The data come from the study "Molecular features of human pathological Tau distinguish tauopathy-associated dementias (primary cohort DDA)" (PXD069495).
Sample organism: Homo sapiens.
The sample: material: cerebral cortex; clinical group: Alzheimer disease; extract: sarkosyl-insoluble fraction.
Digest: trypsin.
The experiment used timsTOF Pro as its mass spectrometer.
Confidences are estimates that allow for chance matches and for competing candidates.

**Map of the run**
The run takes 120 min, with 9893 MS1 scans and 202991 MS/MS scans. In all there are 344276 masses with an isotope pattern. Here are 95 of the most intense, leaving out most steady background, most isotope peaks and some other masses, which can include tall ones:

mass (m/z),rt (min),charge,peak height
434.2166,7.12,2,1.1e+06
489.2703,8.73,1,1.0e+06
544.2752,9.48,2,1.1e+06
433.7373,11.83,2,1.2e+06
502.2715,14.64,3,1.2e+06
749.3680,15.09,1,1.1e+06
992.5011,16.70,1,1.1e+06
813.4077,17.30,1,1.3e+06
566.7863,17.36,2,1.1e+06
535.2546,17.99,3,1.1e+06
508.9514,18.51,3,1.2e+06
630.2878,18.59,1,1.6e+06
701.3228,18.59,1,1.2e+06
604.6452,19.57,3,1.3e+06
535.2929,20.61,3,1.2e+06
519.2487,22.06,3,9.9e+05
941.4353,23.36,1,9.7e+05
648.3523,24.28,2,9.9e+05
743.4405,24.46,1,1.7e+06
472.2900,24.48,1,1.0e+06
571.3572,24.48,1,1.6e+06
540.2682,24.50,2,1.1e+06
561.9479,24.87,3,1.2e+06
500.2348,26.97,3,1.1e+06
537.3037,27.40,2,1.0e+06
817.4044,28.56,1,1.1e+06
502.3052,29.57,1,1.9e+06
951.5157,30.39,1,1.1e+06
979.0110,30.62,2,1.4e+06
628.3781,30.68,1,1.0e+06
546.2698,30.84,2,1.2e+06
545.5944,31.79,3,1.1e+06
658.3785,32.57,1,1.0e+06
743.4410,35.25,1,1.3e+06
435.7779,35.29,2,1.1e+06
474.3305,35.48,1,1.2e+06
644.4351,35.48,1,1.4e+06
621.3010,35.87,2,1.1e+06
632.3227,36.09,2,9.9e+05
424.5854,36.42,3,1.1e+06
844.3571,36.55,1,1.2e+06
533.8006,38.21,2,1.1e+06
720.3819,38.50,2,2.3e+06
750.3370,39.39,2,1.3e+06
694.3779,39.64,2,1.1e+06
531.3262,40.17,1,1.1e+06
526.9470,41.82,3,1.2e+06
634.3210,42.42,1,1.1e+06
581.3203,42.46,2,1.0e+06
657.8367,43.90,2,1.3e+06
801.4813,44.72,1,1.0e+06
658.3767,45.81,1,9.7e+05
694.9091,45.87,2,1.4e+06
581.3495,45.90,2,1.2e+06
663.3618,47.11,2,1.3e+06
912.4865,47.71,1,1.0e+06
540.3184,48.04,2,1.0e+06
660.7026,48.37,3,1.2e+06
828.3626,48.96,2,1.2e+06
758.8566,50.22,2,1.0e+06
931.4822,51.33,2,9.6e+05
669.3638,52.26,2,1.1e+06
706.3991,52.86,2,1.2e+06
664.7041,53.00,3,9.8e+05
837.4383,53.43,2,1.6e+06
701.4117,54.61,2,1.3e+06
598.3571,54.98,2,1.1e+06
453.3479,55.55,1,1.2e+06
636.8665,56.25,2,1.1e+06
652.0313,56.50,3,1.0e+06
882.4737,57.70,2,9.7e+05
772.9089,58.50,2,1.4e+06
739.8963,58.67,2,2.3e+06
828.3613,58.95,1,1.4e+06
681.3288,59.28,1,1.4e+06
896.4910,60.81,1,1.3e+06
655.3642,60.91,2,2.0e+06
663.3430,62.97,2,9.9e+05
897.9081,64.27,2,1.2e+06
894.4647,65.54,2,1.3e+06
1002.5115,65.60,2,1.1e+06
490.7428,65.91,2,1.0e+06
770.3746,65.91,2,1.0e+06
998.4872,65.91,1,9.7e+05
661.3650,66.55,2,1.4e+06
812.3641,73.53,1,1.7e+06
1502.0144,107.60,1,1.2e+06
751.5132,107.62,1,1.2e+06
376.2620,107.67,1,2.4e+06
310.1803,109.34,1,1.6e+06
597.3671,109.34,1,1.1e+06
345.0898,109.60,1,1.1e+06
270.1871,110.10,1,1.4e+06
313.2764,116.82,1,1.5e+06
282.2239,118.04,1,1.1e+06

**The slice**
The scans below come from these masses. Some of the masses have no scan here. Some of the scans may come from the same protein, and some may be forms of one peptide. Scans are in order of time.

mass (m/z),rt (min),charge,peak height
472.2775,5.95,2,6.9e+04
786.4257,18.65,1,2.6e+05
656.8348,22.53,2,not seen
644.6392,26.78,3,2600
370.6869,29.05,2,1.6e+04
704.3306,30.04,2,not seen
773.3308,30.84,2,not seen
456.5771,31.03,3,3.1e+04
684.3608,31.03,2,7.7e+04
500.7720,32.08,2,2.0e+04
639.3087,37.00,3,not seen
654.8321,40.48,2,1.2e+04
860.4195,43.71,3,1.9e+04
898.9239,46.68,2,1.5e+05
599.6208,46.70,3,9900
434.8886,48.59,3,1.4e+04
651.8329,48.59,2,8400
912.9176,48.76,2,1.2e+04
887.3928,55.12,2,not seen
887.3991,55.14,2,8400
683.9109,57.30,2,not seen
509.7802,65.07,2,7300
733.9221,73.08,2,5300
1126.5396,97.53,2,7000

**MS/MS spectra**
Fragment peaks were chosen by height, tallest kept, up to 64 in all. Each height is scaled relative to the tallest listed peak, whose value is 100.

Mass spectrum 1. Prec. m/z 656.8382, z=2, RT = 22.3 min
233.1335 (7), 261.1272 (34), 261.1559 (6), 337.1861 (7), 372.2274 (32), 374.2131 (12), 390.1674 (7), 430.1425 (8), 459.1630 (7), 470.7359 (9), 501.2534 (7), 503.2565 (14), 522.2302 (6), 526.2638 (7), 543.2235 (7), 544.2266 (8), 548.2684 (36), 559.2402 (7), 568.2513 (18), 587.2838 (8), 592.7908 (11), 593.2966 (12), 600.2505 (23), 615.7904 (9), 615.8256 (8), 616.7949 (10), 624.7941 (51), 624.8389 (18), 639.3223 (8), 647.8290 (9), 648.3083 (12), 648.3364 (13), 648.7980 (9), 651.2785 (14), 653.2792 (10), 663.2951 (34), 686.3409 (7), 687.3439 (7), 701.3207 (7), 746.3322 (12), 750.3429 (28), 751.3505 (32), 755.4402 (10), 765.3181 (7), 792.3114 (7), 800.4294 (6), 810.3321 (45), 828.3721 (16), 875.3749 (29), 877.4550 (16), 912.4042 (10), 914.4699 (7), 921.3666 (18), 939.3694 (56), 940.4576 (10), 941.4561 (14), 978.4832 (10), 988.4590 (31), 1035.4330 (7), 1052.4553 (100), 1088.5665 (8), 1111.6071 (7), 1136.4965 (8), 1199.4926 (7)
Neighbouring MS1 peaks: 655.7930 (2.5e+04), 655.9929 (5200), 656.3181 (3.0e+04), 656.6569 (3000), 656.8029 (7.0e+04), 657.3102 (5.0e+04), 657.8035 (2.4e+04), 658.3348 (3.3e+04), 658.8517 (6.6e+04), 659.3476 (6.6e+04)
Likeliest peptide: HSSM[Oxidation]VGVNLPQK
Est. probability: 55%
What each peak is: y3 372.2274; y7 755.4402; y10 1088.5665; b4 459.1630; b8 828.3721; b9 941.4561; y11-CH4SO 1111.6071; b9-CH4SO 877.4550; parent-CH4SO^2 624.8389; parent-H2O^2 647.8290; parent-NH3^2 648.3364

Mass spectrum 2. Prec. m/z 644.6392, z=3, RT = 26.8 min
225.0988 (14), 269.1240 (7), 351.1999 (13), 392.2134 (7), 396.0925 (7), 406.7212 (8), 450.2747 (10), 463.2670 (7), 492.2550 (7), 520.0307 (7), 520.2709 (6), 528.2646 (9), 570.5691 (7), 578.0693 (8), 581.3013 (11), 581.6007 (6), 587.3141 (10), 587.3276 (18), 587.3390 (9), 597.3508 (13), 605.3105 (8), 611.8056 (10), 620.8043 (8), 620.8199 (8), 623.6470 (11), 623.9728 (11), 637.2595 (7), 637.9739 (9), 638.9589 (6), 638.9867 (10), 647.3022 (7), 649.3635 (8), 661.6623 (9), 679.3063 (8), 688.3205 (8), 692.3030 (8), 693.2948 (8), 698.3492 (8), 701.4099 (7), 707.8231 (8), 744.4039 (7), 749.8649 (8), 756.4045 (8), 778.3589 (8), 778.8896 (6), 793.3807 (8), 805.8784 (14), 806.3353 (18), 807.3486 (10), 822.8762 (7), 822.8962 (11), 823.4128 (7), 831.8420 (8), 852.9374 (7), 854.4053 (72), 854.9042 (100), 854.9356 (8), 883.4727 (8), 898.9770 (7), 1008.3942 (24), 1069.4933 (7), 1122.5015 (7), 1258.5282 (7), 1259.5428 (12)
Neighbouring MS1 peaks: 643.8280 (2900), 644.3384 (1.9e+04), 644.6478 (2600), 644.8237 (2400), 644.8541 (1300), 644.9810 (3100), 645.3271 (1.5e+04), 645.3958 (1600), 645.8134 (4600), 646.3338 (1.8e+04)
Likeliest peptide: SHPGPVVHISDNPM[Oxidation]DEGK
Est. probability: 90%
What each peak is: y7 806.3353; y9 1008.3942; y11 1258.5282; y12^2 679.3063; y15^2 805.8784; y16^2 854.4053; b2 225.0988; b12^2 620.8043; b12-H2O^2 611.8056; parent-NH3^3 638.9589; internal PGPV 351.1999; internal PGPVV 450.2747; internal PGPVVH 587.3276; y16^2 isotope 854.9042

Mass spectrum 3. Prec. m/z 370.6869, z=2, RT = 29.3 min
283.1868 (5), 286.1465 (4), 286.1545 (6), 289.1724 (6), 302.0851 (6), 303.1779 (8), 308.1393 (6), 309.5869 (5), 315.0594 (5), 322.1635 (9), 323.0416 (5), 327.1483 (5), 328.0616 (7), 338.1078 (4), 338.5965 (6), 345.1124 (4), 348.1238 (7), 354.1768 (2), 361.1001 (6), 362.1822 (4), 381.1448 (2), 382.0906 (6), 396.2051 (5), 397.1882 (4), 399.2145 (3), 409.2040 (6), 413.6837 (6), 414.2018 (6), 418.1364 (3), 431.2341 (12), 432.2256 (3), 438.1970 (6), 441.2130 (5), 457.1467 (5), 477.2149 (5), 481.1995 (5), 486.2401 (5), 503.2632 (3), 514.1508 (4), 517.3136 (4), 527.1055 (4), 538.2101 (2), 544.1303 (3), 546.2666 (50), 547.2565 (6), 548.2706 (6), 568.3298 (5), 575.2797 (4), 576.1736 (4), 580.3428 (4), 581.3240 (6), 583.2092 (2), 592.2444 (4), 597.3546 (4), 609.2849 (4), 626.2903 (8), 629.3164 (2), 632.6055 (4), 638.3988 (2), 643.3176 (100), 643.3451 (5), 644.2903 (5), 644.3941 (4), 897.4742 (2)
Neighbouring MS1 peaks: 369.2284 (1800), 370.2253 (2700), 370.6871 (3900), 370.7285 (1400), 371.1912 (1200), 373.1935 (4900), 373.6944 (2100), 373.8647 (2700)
Likeliest peptide: PPGGEQR
Est. probability: 85%
What each peak is: y2 303.1779; y3 432.2256; y5 546.2666; y6 643.3176; y6^2 322.1635; b5 438.1970; y2-NH3 286.1545; y6-NH3 626.2903

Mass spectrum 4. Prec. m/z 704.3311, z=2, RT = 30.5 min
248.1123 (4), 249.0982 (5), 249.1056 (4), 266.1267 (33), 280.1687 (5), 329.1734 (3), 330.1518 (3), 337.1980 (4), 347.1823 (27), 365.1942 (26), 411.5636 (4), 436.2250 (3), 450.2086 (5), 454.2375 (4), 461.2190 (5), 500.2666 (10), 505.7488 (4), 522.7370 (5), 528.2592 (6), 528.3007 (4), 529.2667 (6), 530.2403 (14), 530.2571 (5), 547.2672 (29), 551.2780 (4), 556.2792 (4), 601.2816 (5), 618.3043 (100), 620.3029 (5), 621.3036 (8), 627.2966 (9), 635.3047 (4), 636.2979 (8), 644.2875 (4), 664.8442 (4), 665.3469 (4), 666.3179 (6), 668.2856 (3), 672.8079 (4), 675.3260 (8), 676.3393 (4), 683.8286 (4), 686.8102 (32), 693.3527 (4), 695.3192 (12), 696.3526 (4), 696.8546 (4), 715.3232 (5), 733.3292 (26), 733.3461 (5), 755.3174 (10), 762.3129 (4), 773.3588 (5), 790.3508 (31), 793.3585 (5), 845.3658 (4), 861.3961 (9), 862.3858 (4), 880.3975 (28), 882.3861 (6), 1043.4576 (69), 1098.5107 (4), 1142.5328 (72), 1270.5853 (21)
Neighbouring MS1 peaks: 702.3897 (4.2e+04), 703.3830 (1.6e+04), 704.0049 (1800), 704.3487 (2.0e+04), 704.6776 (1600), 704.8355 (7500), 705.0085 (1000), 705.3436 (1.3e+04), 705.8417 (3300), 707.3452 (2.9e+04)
Likeliest peptide: HQVYFDAPTC[Propionamide]R
Est. probability: 99%
What each peak is: y3 450.2086; y4 547.2672; y5 618.3043; y6 733.3292; y7 880.3975; y8 1043.4576; y9 1142.5328; y10 1270.5853; b2 266.1267; b3 365.1942; b4 528.2592; b5 675.3260; b6 790.3508; b7 861.3961; b9^2 530.2403; y5-NH3 601.2816; y6-H2O 715.3232; y7-H2O 862.3858; y10-NH3^2 627.2966; b2-H2O 248.1123; b2-NH3 249.0982; b3-H2O 347.1823; a3 337.1980; parent-H2O^2 695.3192

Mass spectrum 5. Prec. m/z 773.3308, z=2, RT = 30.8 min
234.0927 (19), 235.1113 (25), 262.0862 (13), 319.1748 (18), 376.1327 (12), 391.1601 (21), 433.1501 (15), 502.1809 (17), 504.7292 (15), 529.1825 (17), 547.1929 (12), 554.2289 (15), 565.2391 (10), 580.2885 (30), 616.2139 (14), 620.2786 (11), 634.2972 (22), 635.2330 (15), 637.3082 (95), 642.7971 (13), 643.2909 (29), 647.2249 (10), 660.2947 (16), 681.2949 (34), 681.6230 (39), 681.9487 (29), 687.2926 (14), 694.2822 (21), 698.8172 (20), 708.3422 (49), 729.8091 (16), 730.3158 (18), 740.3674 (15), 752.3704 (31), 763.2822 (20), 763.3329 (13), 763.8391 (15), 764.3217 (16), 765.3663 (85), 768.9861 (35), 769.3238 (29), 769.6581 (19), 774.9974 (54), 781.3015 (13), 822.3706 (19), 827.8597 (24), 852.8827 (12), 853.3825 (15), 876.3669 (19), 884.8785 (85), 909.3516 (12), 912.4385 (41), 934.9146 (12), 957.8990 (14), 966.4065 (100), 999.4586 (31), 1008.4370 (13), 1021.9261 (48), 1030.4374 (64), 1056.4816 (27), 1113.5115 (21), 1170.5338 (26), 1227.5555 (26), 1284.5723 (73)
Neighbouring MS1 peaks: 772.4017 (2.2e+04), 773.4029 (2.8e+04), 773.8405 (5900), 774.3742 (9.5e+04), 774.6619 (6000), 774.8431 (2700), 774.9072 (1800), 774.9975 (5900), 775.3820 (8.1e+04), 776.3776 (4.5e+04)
Likeliest peptide: SC[Propionamide]GGGGGSFGAGGGFGSR
Est. probability: 99%
What each peak is: y3 319.1748; y6 580.2885; y7 637.3082; y8 708.3422; y9 765.3663; y10 912.4385; y11 999.4586; y12 1056.4816; y13 1113.5115; y14 1170.5338; y15 1227.5555; y16 1284.5723; y16^2 642.7971; y17^2 729.8091; b2 262.0862; b4 376.1327; b5 433.1501; b7 547.1929; b9 781.3015; b11 909.3516; y7-NH3 620.2786; b7-H2O 529.1825; b8-H2O 616.2139; b9-H2O 763.2822; a2 234.0927; parent-H2O^2 764.3217; y17^2 isotope 730.3158

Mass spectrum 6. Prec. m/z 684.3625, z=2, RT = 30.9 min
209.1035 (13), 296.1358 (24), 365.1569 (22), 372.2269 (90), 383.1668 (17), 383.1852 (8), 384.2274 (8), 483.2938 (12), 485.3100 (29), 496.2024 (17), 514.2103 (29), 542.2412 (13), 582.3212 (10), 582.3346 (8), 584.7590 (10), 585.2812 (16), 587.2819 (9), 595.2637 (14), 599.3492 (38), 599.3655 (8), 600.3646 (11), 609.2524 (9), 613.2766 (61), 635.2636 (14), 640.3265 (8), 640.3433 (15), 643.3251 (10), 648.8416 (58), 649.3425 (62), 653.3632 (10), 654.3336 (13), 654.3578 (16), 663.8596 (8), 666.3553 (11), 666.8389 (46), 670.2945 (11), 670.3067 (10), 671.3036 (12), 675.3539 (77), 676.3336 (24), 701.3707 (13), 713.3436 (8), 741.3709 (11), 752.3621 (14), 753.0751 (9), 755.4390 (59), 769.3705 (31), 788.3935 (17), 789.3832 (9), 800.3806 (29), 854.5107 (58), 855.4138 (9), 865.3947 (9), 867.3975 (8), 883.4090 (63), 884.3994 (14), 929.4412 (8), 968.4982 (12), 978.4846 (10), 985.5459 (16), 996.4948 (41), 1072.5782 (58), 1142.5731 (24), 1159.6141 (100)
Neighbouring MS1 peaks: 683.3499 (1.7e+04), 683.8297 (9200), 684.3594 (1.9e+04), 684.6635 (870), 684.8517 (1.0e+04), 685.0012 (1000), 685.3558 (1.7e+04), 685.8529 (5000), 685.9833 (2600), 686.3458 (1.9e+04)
Likeliest peptide: AHSSMVGVNLPQK
Est. probability: 99%
What each peak is: y3 372.2269; y4 485.3100; y5 599.3492; y7 755.4390; y8 854.5107; y9 985.5459; y10 1072.5782; y11 1159.6141; y12^2 648.8416; b2 209.1035; b3 296.1358; b4 383.1668; b5 514.2103; b6 613.2766; b7 670.2945; b8 769.3705; b9 883.4090; b10 996.4948; y5-NH3 582.3212; y11-NH3 1142.5731; y12-NH3^2 640.3265; b4-H2O 365.1569; b5-H2O 496.2024; b6-H2O 595.2637; b9-H2O 865.3947; b10-H2O 978.4846; a6 585.2812; a8 741.3709; a9 855.4138; a10 968.4982; parent-H2O^2 675.3539; internal GVNL 384.2274; y12^2 isotope 649.3425

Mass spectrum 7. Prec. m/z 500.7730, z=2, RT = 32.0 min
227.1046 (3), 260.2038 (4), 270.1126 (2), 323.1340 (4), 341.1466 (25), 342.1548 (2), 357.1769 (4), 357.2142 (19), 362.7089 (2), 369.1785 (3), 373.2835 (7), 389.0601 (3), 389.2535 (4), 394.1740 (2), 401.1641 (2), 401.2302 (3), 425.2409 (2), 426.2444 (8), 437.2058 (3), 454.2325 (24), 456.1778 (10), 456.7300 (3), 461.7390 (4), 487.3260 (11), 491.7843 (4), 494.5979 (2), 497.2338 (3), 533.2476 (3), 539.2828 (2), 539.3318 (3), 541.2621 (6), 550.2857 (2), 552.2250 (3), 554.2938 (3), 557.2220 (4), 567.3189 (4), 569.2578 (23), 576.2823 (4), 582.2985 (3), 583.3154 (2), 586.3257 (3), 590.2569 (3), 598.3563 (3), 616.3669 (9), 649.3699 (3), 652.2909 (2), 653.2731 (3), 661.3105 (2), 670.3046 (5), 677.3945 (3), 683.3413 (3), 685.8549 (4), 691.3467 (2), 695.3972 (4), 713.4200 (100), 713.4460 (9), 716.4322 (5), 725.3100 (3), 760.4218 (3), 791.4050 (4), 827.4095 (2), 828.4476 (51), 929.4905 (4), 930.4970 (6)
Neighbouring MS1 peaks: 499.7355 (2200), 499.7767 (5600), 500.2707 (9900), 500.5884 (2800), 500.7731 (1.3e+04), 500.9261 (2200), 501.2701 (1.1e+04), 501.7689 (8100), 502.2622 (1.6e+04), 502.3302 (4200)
Likeliest peptide: ATDPENIIK
Est. probability: 99%
What each peak is: y3 373.2835; y4 487.3260; y5 616.3669; y6 713.4200; y6^2 357.2142; y7 828.4476; y8 929.4905; y5-H2O 598.3563; b3-H2O 270.1126; internal PE 227.1046; internal PEN-H2O 323.1340; internal PEN 341.1466; internal ENI 357.1769; internal PENI 454.2325; internal PENII 567.3189

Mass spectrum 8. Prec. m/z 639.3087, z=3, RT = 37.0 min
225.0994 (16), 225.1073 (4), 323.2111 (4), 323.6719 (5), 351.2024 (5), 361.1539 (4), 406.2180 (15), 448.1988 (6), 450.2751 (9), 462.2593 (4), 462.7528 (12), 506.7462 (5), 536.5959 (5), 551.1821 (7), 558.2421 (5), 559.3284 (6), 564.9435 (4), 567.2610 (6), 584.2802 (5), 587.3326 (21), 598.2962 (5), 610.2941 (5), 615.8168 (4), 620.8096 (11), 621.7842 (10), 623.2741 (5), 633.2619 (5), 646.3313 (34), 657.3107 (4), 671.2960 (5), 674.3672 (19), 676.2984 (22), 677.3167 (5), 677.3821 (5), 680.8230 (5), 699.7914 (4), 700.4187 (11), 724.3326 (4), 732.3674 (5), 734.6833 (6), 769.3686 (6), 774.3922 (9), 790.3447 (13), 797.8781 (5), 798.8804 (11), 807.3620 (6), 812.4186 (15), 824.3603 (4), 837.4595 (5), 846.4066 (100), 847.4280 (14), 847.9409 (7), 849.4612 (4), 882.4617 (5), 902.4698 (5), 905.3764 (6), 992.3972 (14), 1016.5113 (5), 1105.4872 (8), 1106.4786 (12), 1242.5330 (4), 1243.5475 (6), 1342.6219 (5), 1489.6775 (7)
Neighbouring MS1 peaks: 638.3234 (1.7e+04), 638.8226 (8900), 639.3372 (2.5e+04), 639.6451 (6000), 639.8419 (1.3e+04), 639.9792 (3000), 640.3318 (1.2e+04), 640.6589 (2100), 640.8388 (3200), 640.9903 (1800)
Against scan 2, this peptide measures about 15.99 Da lighter. Shared peaks include scan 2's b2 and b12^2. Shifted by that mass, divided by the ion's charge: that scan's y7 to 790.3447, y9 to 992.3972, y11 to 1242.5330, y12^2 to 671.2960, y15^2 to 797.8781.
Likeliest peptide: SHPGPVVHISDNPMDEGK
Est. probability: 99%
What each peak is: y4 448.1988; y6 676.2984; y7 790.3447; y8 905.3764; y9 992.3972; y10 1105.4872; y11 1242.5330; y11^2 621.7842; y12^2 671.2960; y14^2 769.3686; y15^2 797.8781; y16^2 846.4066; y17^3 610.2941; b2 225.0994; b7 674.3672; b8^2 406.2180; b9^2 462.7528; b12^2 620.8096; internal PGPV 351.2024; internal PGPVV 450.2751; internal PGPVVH 587.3326

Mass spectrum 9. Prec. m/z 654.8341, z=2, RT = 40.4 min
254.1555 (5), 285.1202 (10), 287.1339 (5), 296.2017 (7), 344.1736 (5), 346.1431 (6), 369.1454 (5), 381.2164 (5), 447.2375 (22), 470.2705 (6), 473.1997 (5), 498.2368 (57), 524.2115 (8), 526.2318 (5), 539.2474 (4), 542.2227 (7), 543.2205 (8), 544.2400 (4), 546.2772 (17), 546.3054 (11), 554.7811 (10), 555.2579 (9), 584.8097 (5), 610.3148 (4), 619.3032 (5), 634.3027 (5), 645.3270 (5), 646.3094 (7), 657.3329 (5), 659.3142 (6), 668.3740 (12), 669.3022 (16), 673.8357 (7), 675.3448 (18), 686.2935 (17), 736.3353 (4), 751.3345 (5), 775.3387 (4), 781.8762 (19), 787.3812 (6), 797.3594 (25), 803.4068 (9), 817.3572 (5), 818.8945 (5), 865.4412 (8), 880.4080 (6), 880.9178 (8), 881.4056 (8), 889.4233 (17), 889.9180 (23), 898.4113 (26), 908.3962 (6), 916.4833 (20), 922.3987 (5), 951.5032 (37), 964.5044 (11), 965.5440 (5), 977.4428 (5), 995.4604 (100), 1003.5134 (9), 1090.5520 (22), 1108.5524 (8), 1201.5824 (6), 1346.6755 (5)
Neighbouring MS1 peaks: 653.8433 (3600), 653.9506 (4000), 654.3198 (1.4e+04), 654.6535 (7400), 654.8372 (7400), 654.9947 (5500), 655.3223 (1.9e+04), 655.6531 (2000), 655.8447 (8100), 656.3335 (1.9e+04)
Likeliest peptide: ISLPTQNC[Propionamide]AYK
Est. probability: 99%
What each peak is: y3 381.2164; y4 555.2579; y5 669.3022; y6 797.3594; y7 898.4113; y8 995.4604; y8^2 498.2368; y9 1108.5524; y9^2 554.7811; y7-H2O 880.4080; y8-H2O 977.4428; y9-H2O 1090.5520; b3-H2O 296.2017; parent-NH3^2 646.3094; internal PTQNC[Propionamide]A 686.2935

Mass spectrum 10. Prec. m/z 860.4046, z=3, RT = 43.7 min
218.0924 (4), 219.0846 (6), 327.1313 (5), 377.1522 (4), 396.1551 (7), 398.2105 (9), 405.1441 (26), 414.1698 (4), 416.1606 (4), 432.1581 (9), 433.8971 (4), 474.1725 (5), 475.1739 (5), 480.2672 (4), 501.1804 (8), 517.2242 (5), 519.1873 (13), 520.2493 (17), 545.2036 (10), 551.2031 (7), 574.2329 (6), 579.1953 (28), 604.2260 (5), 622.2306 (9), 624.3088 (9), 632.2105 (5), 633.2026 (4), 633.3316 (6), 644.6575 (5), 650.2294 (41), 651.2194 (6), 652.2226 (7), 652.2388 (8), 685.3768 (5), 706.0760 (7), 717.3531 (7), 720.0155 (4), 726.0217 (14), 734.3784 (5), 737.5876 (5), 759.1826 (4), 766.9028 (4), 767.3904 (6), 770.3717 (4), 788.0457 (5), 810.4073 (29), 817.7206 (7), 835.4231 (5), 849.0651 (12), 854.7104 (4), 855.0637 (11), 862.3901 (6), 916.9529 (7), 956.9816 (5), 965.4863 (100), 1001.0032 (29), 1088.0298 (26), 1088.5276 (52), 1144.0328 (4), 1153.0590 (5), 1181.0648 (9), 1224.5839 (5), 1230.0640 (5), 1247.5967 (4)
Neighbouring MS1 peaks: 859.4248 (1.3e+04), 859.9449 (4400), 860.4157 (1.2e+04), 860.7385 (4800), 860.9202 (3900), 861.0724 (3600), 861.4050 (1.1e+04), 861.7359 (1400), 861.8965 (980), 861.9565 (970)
Likeliest peptide: MSGEC[Propionamide]APNVSVSVSTSHTTISGGGSR
Est. probability: 99%
What each peak is: y6 520.2493; y7 633.3316; y8 734.3784; y9 835.4231; y13 1247.5967; y13^2 624.3088; y15^2 717.3531; y17^2 810.4073; y19^2 916.9529; y20^2 965.4863; y21^2 1001.0032; y22^2 1088.0298; y24^2 1181.0648; y25^2 1224.5839; b4 405.1441; b5 579.1953; b6 650.2294; y20-NH3^2 956.9816; y23-NH3^2 1144.0328; b6-H2O 632.2105; a4 377.1522; a6 622.2306; internal GEC[Propionamide]A 432.1581; y22^2 isotope 1088.5276

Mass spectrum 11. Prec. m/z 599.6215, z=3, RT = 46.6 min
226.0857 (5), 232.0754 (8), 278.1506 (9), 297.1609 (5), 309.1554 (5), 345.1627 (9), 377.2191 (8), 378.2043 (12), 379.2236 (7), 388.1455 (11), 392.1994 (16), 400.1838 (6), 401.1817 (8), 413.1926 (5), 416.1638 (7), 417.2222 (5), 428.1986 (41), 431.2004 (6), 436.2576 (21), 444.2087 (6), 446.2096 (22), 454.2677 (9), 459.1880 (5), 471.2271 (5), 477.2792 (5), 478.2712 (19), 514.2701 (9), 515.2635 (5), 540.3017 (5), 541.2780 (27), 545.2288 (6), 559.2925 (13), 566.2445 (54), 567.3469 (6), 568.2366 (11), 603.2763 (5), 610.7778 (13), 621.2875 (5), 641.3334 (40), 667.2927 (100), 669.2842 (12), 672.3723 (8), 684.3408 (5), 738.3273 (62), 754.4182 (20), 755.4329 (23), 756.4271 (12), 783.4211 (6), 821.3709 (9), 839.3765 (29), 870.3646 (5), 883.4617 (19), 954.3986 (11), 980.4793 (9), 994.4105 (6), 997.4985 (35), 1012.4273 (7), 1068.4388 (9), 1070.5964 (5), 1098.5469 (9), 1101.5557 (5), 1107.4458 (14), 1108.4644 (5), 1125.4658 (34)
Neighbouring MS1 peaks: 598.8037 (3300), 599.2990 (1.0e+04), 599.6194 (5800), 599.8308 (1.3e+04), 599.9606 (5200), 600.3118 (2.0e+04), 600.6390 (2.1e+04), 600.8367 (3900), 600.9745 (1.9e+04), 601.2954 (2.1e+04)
Likeliest peptide: GC[Propionamide]ITIIGGGDTATC[Propionamide]C[Propionamide]AK
Est. probability: 99%
What each peak is: y3 392.1994; y4 566.2445; y5 667.2927; y6 738.3273; y7 839.3765; y8 954.3986; y10 1068.4388; y11 1125.4658; b2 232.0754; b3 345.1627; b4 446.2096; b5 559.2925; b6 672.3723; y7-H2O 821.3709; y9-NH3 994.4105; y11-H2O 1107.4458; y12-H2O^2 610.7778; b4-H2O 428.1986; b5-H2O 541.2780

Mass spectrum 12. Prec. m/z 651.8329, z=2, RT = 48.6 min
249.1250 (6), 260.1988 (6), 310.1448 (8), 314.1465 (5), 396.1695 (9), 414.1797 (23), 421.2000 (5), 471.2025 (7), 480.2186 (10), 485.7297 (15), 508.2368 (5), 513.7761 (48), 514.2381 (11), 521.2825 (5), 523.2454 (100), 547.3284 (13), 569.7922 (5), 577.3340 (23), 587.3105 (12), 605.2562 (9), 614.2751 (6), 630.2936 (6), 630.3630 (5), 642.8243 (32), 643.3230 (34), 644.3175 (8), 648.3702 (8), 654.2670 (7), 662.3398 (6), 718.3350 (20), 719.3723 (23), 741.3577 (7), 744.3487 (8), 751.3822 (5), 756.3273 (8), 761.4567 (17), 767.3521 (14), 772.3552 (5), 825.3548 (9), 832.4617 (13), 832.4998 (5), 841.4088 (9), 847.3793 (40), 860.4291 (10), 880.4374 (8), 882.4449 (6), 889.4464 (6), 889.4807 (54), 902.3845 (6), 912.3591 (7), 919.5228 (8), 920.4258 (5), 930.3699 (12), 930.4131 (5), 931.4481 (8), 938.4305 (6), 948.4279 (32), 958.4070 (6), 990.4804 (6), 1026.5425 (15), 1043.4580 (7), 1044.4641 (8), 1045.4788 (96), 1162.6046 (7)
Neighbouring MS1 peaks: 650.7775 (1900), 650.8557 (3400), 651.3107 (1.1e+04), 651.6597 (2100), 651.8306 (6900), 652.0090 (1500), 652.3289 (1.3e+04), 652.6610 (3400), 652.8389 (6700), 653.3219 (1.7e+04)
Likeliest peptide: EFHGLGDC[Propionamide]IIK
Est. probability: 99%
What each peak is: y2 260.1988; y4 547.3284; y6 719.3723; y7 832.4617; y8 889.4807; y9 1026.5425; y9^2 513.7761; y10^2 587.3105; b3 414.1797; b4 471.2025; b7 756.3273; b8 930.3699; b9 1043.4580; b3-H2O 396.1695; b8-H2O 912.3591; a2 249.1250; a8 902.3845; parent-H2O^2 642.8243; parent-NH3^2 643.3230; b9 isotope 1044.4641

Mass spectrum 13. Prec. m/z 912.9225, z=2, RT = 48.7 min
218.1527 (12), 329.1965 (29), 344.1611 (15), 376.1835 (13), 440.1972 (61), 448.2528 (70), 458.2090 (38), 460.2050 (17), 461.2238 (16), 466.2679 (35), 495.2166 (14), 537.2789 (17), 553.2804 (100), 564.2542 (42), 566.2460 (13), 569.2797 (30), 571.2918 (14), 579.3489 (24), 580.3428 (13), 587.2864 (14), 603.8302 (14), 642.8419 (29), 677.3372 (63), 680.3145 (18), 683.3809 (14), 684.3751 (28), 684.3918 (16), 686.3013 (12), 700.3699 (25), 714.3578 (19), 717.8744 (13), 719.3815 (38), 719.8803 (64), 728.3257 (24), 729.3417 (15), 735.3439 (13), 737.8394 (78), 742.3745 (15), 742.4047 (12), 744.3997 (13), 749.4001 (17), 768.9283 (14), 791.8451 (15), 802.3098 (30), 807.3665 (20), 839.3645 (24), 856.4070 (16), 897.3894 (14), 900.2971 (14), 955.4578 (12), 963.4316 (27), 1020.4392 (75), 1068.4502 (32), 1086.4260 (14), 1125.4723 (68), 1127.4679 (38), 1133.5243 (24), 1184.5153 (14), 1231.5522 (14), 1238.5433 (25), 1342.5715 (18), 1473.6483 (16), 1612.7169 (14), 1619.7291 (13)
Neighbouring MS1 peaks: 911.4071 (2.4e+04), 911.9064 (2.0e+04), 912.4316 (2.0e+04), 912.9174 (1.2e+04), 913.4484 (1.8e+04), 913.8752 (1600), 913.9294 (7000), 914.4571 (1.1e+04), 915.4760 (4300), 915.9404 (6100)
Likeliest peptide: [Formyl]-GC[Propionamide]ITIIGGGDTATC[Propionamide]C[Propionamide]AK
Est. probability: 30%
What each peak is: y2 218.1527; y4 566.2460; y7 839.3645; y10 1068.4502; y11 1125.4723; y12 1238.5433; b5 587.2864; b6 700.3699; b5-H2O 569.2797

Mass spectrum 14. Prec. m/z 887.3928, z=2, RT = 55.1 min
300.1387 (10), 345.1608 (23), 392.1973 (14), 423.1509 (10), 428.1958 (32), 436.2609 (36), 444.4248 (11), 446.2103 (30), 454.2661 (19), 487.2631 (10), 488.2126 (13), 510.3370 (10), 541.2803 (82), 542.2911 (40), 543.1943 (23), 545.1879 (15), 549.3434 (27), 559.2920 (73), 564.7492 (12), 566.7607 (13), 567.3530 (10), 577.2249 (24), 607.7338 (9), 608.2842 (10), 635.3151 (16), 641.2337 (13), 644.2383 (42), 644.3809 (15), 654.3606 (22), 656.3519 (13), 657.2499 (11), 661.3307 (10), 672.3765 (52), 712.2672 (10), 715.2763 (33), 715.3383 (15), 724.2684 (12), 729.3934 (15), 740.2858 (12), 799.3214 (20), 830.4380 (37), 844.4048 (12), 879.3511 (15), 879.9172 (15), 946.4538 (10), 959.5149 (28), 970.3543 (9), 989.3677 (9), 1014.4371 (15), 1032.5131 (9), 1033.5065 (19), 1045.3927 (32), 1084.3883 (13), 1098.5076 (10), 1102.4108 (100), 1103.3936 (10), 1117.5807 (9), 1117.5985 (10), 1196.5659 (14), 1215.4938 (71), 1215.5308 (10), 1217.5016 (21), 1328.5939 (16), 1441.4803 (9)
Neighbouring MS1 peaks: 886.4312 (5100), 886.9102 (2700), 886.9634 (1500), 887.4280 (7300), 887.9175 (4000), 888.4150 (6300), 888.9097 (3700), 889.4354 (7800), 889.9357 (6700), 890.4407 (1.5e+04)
Against scan 11, this peptide measures about 23.07 Da lighter. Recurring here: that scan's b3, b4, b5, b6 and y3. Moved by the same mass: that scan's y11 to 1102.4108.
Likeliest peptide: GC[Propionamide]ITIIGGGDTATC[Trioxidation]C[Propionamide]AK
Est. probability: 90%
What each peak is: y3 392.1973; y4 543.1943; y5 644.2383; y6 715.2763; y10 1045.3927; y11 1102.4108; y12 1215.4938; y13 1328.5939; b3 345.1608; b4 446.2103; b5 559.2920; b6 672.3765; b7 729.3934; y9-H2O 970.3543; y11-H2O 1084.3883; b4-H2O 428.1958; b5-H2O 541.2803; b6-H2O 654.3606; a6 644.3809

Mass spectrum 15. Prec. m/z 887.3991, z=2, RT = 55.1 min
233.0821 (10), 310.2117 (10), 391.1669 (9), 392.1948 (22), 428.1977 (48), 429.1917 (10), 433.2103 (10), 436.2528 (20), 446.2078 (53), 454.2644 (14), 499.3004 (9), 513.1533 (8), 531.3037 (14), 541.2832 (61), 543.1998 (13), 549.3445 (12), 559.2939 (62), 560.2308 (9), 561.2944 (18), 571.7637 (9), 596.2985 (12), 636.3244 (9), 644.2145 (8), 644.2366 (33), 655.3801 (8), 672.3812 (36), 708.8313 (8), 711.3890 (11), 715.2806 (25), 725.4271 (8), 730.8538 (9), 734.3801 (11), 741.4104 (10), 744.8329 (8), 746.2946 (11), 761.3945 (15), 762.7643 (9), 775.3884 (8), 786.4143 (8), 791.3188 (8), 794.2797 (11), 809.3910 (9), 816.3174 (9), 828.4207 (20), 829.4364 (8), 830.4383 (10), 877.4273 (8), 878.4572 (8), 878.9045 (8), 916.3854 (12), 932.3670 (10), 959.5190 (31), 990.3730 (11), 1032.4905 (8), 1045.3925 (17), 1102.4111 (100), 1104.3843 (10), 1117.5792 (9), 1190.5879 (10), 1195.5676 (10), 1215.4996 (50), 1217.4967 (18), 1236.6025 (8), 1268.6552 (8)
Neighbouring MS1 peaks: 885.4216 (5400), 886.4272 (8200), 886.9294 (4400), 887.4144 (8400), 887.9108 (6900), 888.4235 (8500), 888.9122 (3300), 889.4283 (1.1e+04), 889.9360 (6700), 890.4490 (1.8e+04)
The same precursor as scan 14 and at about the same time. The peaks in common include scan 14's b6, y3, y4, y5, y6, y10, y11 and y12.
Likeliest peptide: GC[Propionamide]ITIIGGGDTATC[Trioxidation]C[Propionamide]AK
Est. probability: 90%
What each peak is: y3 392.1948; y4 543.1998; y5 644.2366; y6 715.2806; y7 816.3174; y10 1045.3925; y11 1102.4111; y12 1215.4996; b4 446.2078; b5 559.2939; b6 672.3812; b8 786.4143; b4-H2O 428.1977; b5-H2O 541.2832; b7-H2O 711.3890

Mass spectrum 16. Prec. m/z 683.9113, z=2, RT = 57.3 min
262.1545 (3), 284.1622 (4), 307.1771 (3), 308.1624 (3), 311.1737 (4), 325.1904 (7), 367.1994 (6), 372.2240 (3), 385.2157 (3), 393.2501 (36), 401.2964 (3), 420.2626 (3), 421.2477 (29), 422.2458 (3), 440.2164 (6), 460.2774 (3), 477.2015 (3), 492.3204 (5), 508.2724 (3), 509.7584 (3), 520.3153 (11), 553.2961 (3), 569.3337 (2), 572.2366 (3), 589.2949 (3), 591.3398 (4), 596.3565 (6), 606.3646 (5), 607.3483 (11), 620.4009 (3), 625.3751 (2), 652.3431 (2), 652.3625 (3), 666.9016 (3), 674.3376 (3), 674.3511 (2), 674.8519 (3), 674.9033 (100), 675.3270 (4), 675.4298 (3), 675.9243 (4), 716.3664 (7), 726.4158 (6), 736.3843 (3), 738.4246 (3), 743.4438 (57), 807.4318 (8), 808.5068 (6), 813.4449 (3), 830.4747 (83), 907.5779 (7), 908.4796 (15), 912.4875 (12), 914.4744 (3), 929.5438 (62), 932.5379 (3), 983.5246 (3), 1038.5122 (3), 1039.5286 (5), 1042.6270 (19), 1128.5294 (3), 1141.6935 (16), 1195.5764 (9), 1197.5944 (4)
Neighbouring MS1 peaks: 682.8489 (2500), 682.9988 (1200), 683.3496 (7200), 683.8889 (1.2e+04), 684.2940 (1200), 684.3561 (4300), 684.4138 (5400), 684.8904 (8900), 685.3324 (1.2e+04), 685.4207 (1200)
Likeliest peptide: QPVIVSPSGTILR
Est. probability: 90%
What each peak is: y7 743.4438; y7^2 372.2240; y8 830.4747; y9 929.5438; y10 1042.6270; y11 1141.6935; b3 325.1904; y7-NH3 726.4158; y8-NH3 813.4449; b3-H2O 307.1771; b3-NH3 308.1624; b4-H2O 420.2626; b4-NH3 421.2477; b5-NH3 520.3153; b6-H2O 606.3646; b6-NH3 607.3483; parent-H2O^2 674.9033; internal VSP 284.1622; internal PSGTIL 569.3337

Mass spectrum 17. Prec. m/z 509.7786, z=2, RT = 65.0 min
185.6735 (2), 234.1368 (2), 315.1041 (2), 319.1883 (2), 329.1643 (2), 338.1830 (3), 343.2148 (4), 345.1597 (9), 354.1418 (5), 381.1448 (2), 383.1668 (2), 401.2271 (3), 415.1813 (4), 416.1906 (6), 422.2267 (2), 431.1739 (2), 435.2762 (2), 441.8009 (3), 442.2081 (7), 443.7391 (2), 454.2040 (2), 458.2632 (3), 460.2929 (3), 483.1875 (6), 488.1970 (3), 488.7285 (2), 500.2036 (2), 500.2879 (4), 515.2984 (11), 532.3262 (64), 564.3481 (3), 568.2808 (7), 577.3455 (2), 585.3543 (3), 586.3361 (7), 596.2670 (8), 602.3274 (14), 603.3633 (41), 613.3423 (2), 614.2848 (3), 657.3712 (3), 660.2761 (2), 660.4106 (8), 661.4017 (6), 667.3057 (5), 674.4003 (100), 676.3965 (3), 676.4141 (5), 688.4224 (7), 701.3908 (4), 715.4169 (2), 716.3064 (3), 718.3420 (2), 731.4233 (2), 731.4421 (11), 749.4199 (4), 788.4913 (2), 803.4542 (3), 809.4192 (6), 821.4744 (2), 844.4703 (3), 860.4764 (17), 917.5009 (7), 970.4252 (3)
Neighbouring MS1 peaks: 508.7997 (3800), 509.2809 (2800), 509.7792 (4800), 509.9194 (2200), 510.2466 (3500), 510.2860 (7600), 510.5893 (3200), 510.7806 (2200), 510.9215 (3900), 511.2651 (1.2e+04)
Likeliest peptide: TGWAAPFLR
Est. probability: 99%
What each peak is: y3 435.2762; y4 532.3262; y5 603.3633; y6 674.4003; y7 860.4764; y8 917.5009; b3 345.1597; b4 416.1906; y4-NH3 515.2984; y5-NH3 586.3361; y6-NH3 657.3712; y7-NH3^2 422.2267; internal WAA 329.1643

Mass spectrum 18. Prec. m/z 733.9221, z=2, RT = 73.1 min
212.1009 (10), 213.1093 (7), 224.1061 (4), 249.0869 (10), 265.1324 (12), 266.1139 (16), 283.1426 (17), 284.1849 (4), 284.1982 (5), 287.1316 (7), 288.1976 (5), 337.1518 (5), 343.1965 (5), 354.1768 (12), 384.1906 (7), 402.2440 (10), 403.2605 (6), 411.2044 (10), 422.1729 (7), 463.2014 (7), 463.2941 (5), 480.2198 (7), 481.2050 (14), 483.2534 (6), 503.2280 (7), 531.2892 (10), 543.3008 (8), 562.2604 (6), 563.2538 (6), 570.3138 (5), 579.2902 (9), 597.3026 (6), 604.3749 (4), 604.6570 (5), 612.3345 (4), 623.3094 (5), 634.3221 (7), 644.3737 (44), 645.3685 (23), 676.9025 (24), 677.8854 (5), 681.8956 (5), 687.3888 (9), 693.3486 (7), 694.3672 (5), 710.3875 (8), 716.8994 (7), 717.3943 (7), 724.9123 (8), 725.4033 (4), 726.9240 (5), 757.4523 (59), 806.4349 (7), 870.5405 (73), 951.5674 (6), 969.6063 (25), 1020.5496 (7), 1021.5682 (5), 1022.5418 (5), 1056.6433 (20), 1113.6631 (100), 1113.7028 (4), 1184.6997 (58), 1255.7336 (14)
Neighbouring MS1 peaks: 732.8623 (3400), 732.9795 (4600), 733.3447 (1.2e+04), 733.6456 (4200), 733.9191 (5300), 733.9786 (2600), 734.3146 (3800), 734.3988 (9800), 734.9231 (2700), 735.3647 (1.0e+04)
Likeliest peptide: NPAAGSVILLENLR
Est. probability: 99%
What each peak is: y2 288.1976; y3 402.2440; y4 531.2892; y5 644.3737; y6 757.4523; y7 870.5405; y8 969.6063; y9 1056.6433; y10 1113.6631; y11 1184.6997; y12 1255.7336; y13^2 676.9025; b2 212.1009; b3 283.1426; b4 354.1768; b5 411.2044; b7 597.3026; b8 710.3875; b3-H2O 265.1324; b3-NH3 266.1139; b4-NH3 337.1518; b6-H2O 480.2198; b6-NH3 481.2050; b7-H2O 579.2902; b8-NH3 693.3486; b9-NH3 806.4349; parent-H2O^2 724.9123; parent-NH3^2 725.4033; internal PAAGS 384.1906; internal PAAGSV 483.2534

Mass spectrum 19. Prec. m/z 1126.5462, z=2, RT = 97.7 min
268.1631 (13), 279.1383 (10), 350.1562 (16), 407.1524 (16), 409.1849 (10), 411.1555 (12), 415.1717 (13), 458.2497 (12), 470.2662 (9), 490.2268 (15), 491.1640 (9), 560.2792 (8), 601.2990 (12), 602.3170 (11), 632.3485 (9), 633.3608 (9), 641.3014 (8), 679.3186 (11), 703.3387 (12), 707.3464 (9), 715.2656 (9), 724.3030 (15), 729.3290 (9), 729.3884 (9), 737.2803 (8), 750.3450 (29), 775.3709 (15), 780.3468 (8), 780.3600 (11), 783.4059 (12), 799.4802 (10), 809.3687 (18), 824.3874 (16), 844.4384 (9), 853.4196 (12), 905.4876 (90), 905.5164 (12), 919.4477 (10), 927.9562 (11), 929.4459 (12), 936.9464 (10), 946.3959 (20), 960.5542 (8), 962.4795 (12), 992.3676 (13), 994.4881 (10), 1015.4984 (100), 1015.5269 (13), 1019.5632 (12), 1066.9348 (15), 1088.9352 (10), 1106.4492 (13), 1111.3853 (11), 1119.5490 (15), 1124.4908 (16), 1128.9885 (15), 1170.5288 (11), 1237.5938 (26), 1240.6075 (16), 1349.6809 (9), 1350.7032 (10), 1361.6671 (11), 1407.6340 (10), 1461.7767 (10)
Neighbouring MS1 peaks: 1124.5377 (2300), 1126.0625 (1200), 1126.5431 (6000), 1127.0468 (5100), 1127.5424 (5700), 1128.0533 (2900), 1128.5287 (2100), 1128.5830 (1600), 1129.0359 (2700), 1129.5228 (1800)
Likeliest peptide: MAFLDTTGC[Propionamide]LIPPAYEPWR
Est. probability: 90%
What each peak is: y3 458.2497; y5 750.3450; y8 1015.4984; b3 350.1562; b6 679.3186; b7 780.3600; b10 1124.4908; b11 1237.5938

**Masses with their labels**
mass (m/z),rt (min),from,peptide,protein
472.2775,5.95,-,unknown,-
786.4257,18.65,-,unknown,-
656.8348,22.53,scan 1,HSSM[Oxidation]VGVNLPQK (uncertain),"PGK1, if the peptide is right"
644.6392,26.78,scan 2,SHPGPVVHISDNPM[Oxidation]DEGK,STXBP5
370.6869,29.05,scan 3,PPGGEQR,STXBP5
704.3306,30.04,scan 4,HQVYFDAPTC[Propionamide]R,SYP
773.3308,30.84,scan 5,SC[Propionamide]GGGGGSFGAGGGFGSR,"KRT1 (or a close relative), a contaminant"
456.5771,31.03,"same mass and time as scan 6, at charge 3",AHSSMVGVNLPQK,PGK1
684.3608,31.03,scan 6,AHSSMVGVNLPQK,PGK1
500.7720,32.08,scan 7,ATDPENIIK,SYP
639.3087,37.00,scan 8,SHPGPVVHISDNPMDEGK,STXBP5
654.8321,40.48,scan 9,ISLPTQNC[Propionamide]AYK,STXBP5
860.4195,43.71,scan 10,MSGEC[Propionamide]APNVSVSVSTSHTTISGGGSR,"KRT1 (or a close relative), a contaminant"
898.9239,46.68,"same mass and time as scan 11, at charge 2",GC[Propionamide]ITIIGGGDTATC[Propionamide]C[Propionamide]AK,PGK1
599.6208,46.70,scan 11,GC[Propionamide]ITIIGGGDTATC[Propionamide]C[Propionamide]AK,PGK1
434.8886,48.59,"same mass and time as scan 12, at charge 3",EFHGLGDC[Propionamide]IIK,SLC25A4
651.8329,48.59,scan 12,EFHGLGDC[Propionamide]IIK,SLC25A4
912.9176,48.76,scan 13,[Formyl]-GC[Propionamide]ITIIGGGDTATC[Propionamide]C[Propionamide]AK (only a guess),"PGK1, if the peptide is right"
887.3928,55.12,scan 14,GC[Propionamide]ITIIGGGDTATC[Trioxidation]C[Propionamide]AK,PGK1
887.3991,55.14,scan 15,GC[Propionamide]ITIIGGGDTATC[Trioxidation]C[Propionamide]AK,PGK1
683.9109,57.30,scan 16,QPVIVSPSGTILR,STXBP5
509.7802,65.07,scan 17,TGWAAPFLR,SYP
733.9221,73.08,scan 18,NPAAGSVILLENLR,PGK1
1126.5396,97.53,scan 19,MAFLDTTGC[Propionamide]LIPPAYEPWR,STXBP5

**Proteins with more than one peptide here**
- Scans 2, 3, 8, 9, 16 and 19: 5 peptides of Syntaxin-binding protein 5 (STXBP5, Q5T5C0). These scans cover residues 193-210, 832-838, 841-853, 861-879 and 926-936 of its 1151 residues.
- Scans 4, 7 and 17: 3 peptides of Synaptophysin (SYP, P08247). These scans cover residues 78-88, 170-178 and 226-234 of its 313 residues.
- Scans 5 and 10: 2 peptides of Keratin, type II cytoskeletal 1 (KRT1, P04264), a common contaminant. These scans cover residues 48-65 and 493-518 of its 644 residues.
- Scans 6, 11, 14, 15 and 18: 3 peptides of Phosphoglycerate kinase 1 (PGK1, P00558). These scans cover residues 110-123, 172-184 and 366-382 of its 417 residues. Scans 1 and 13 may belong here too.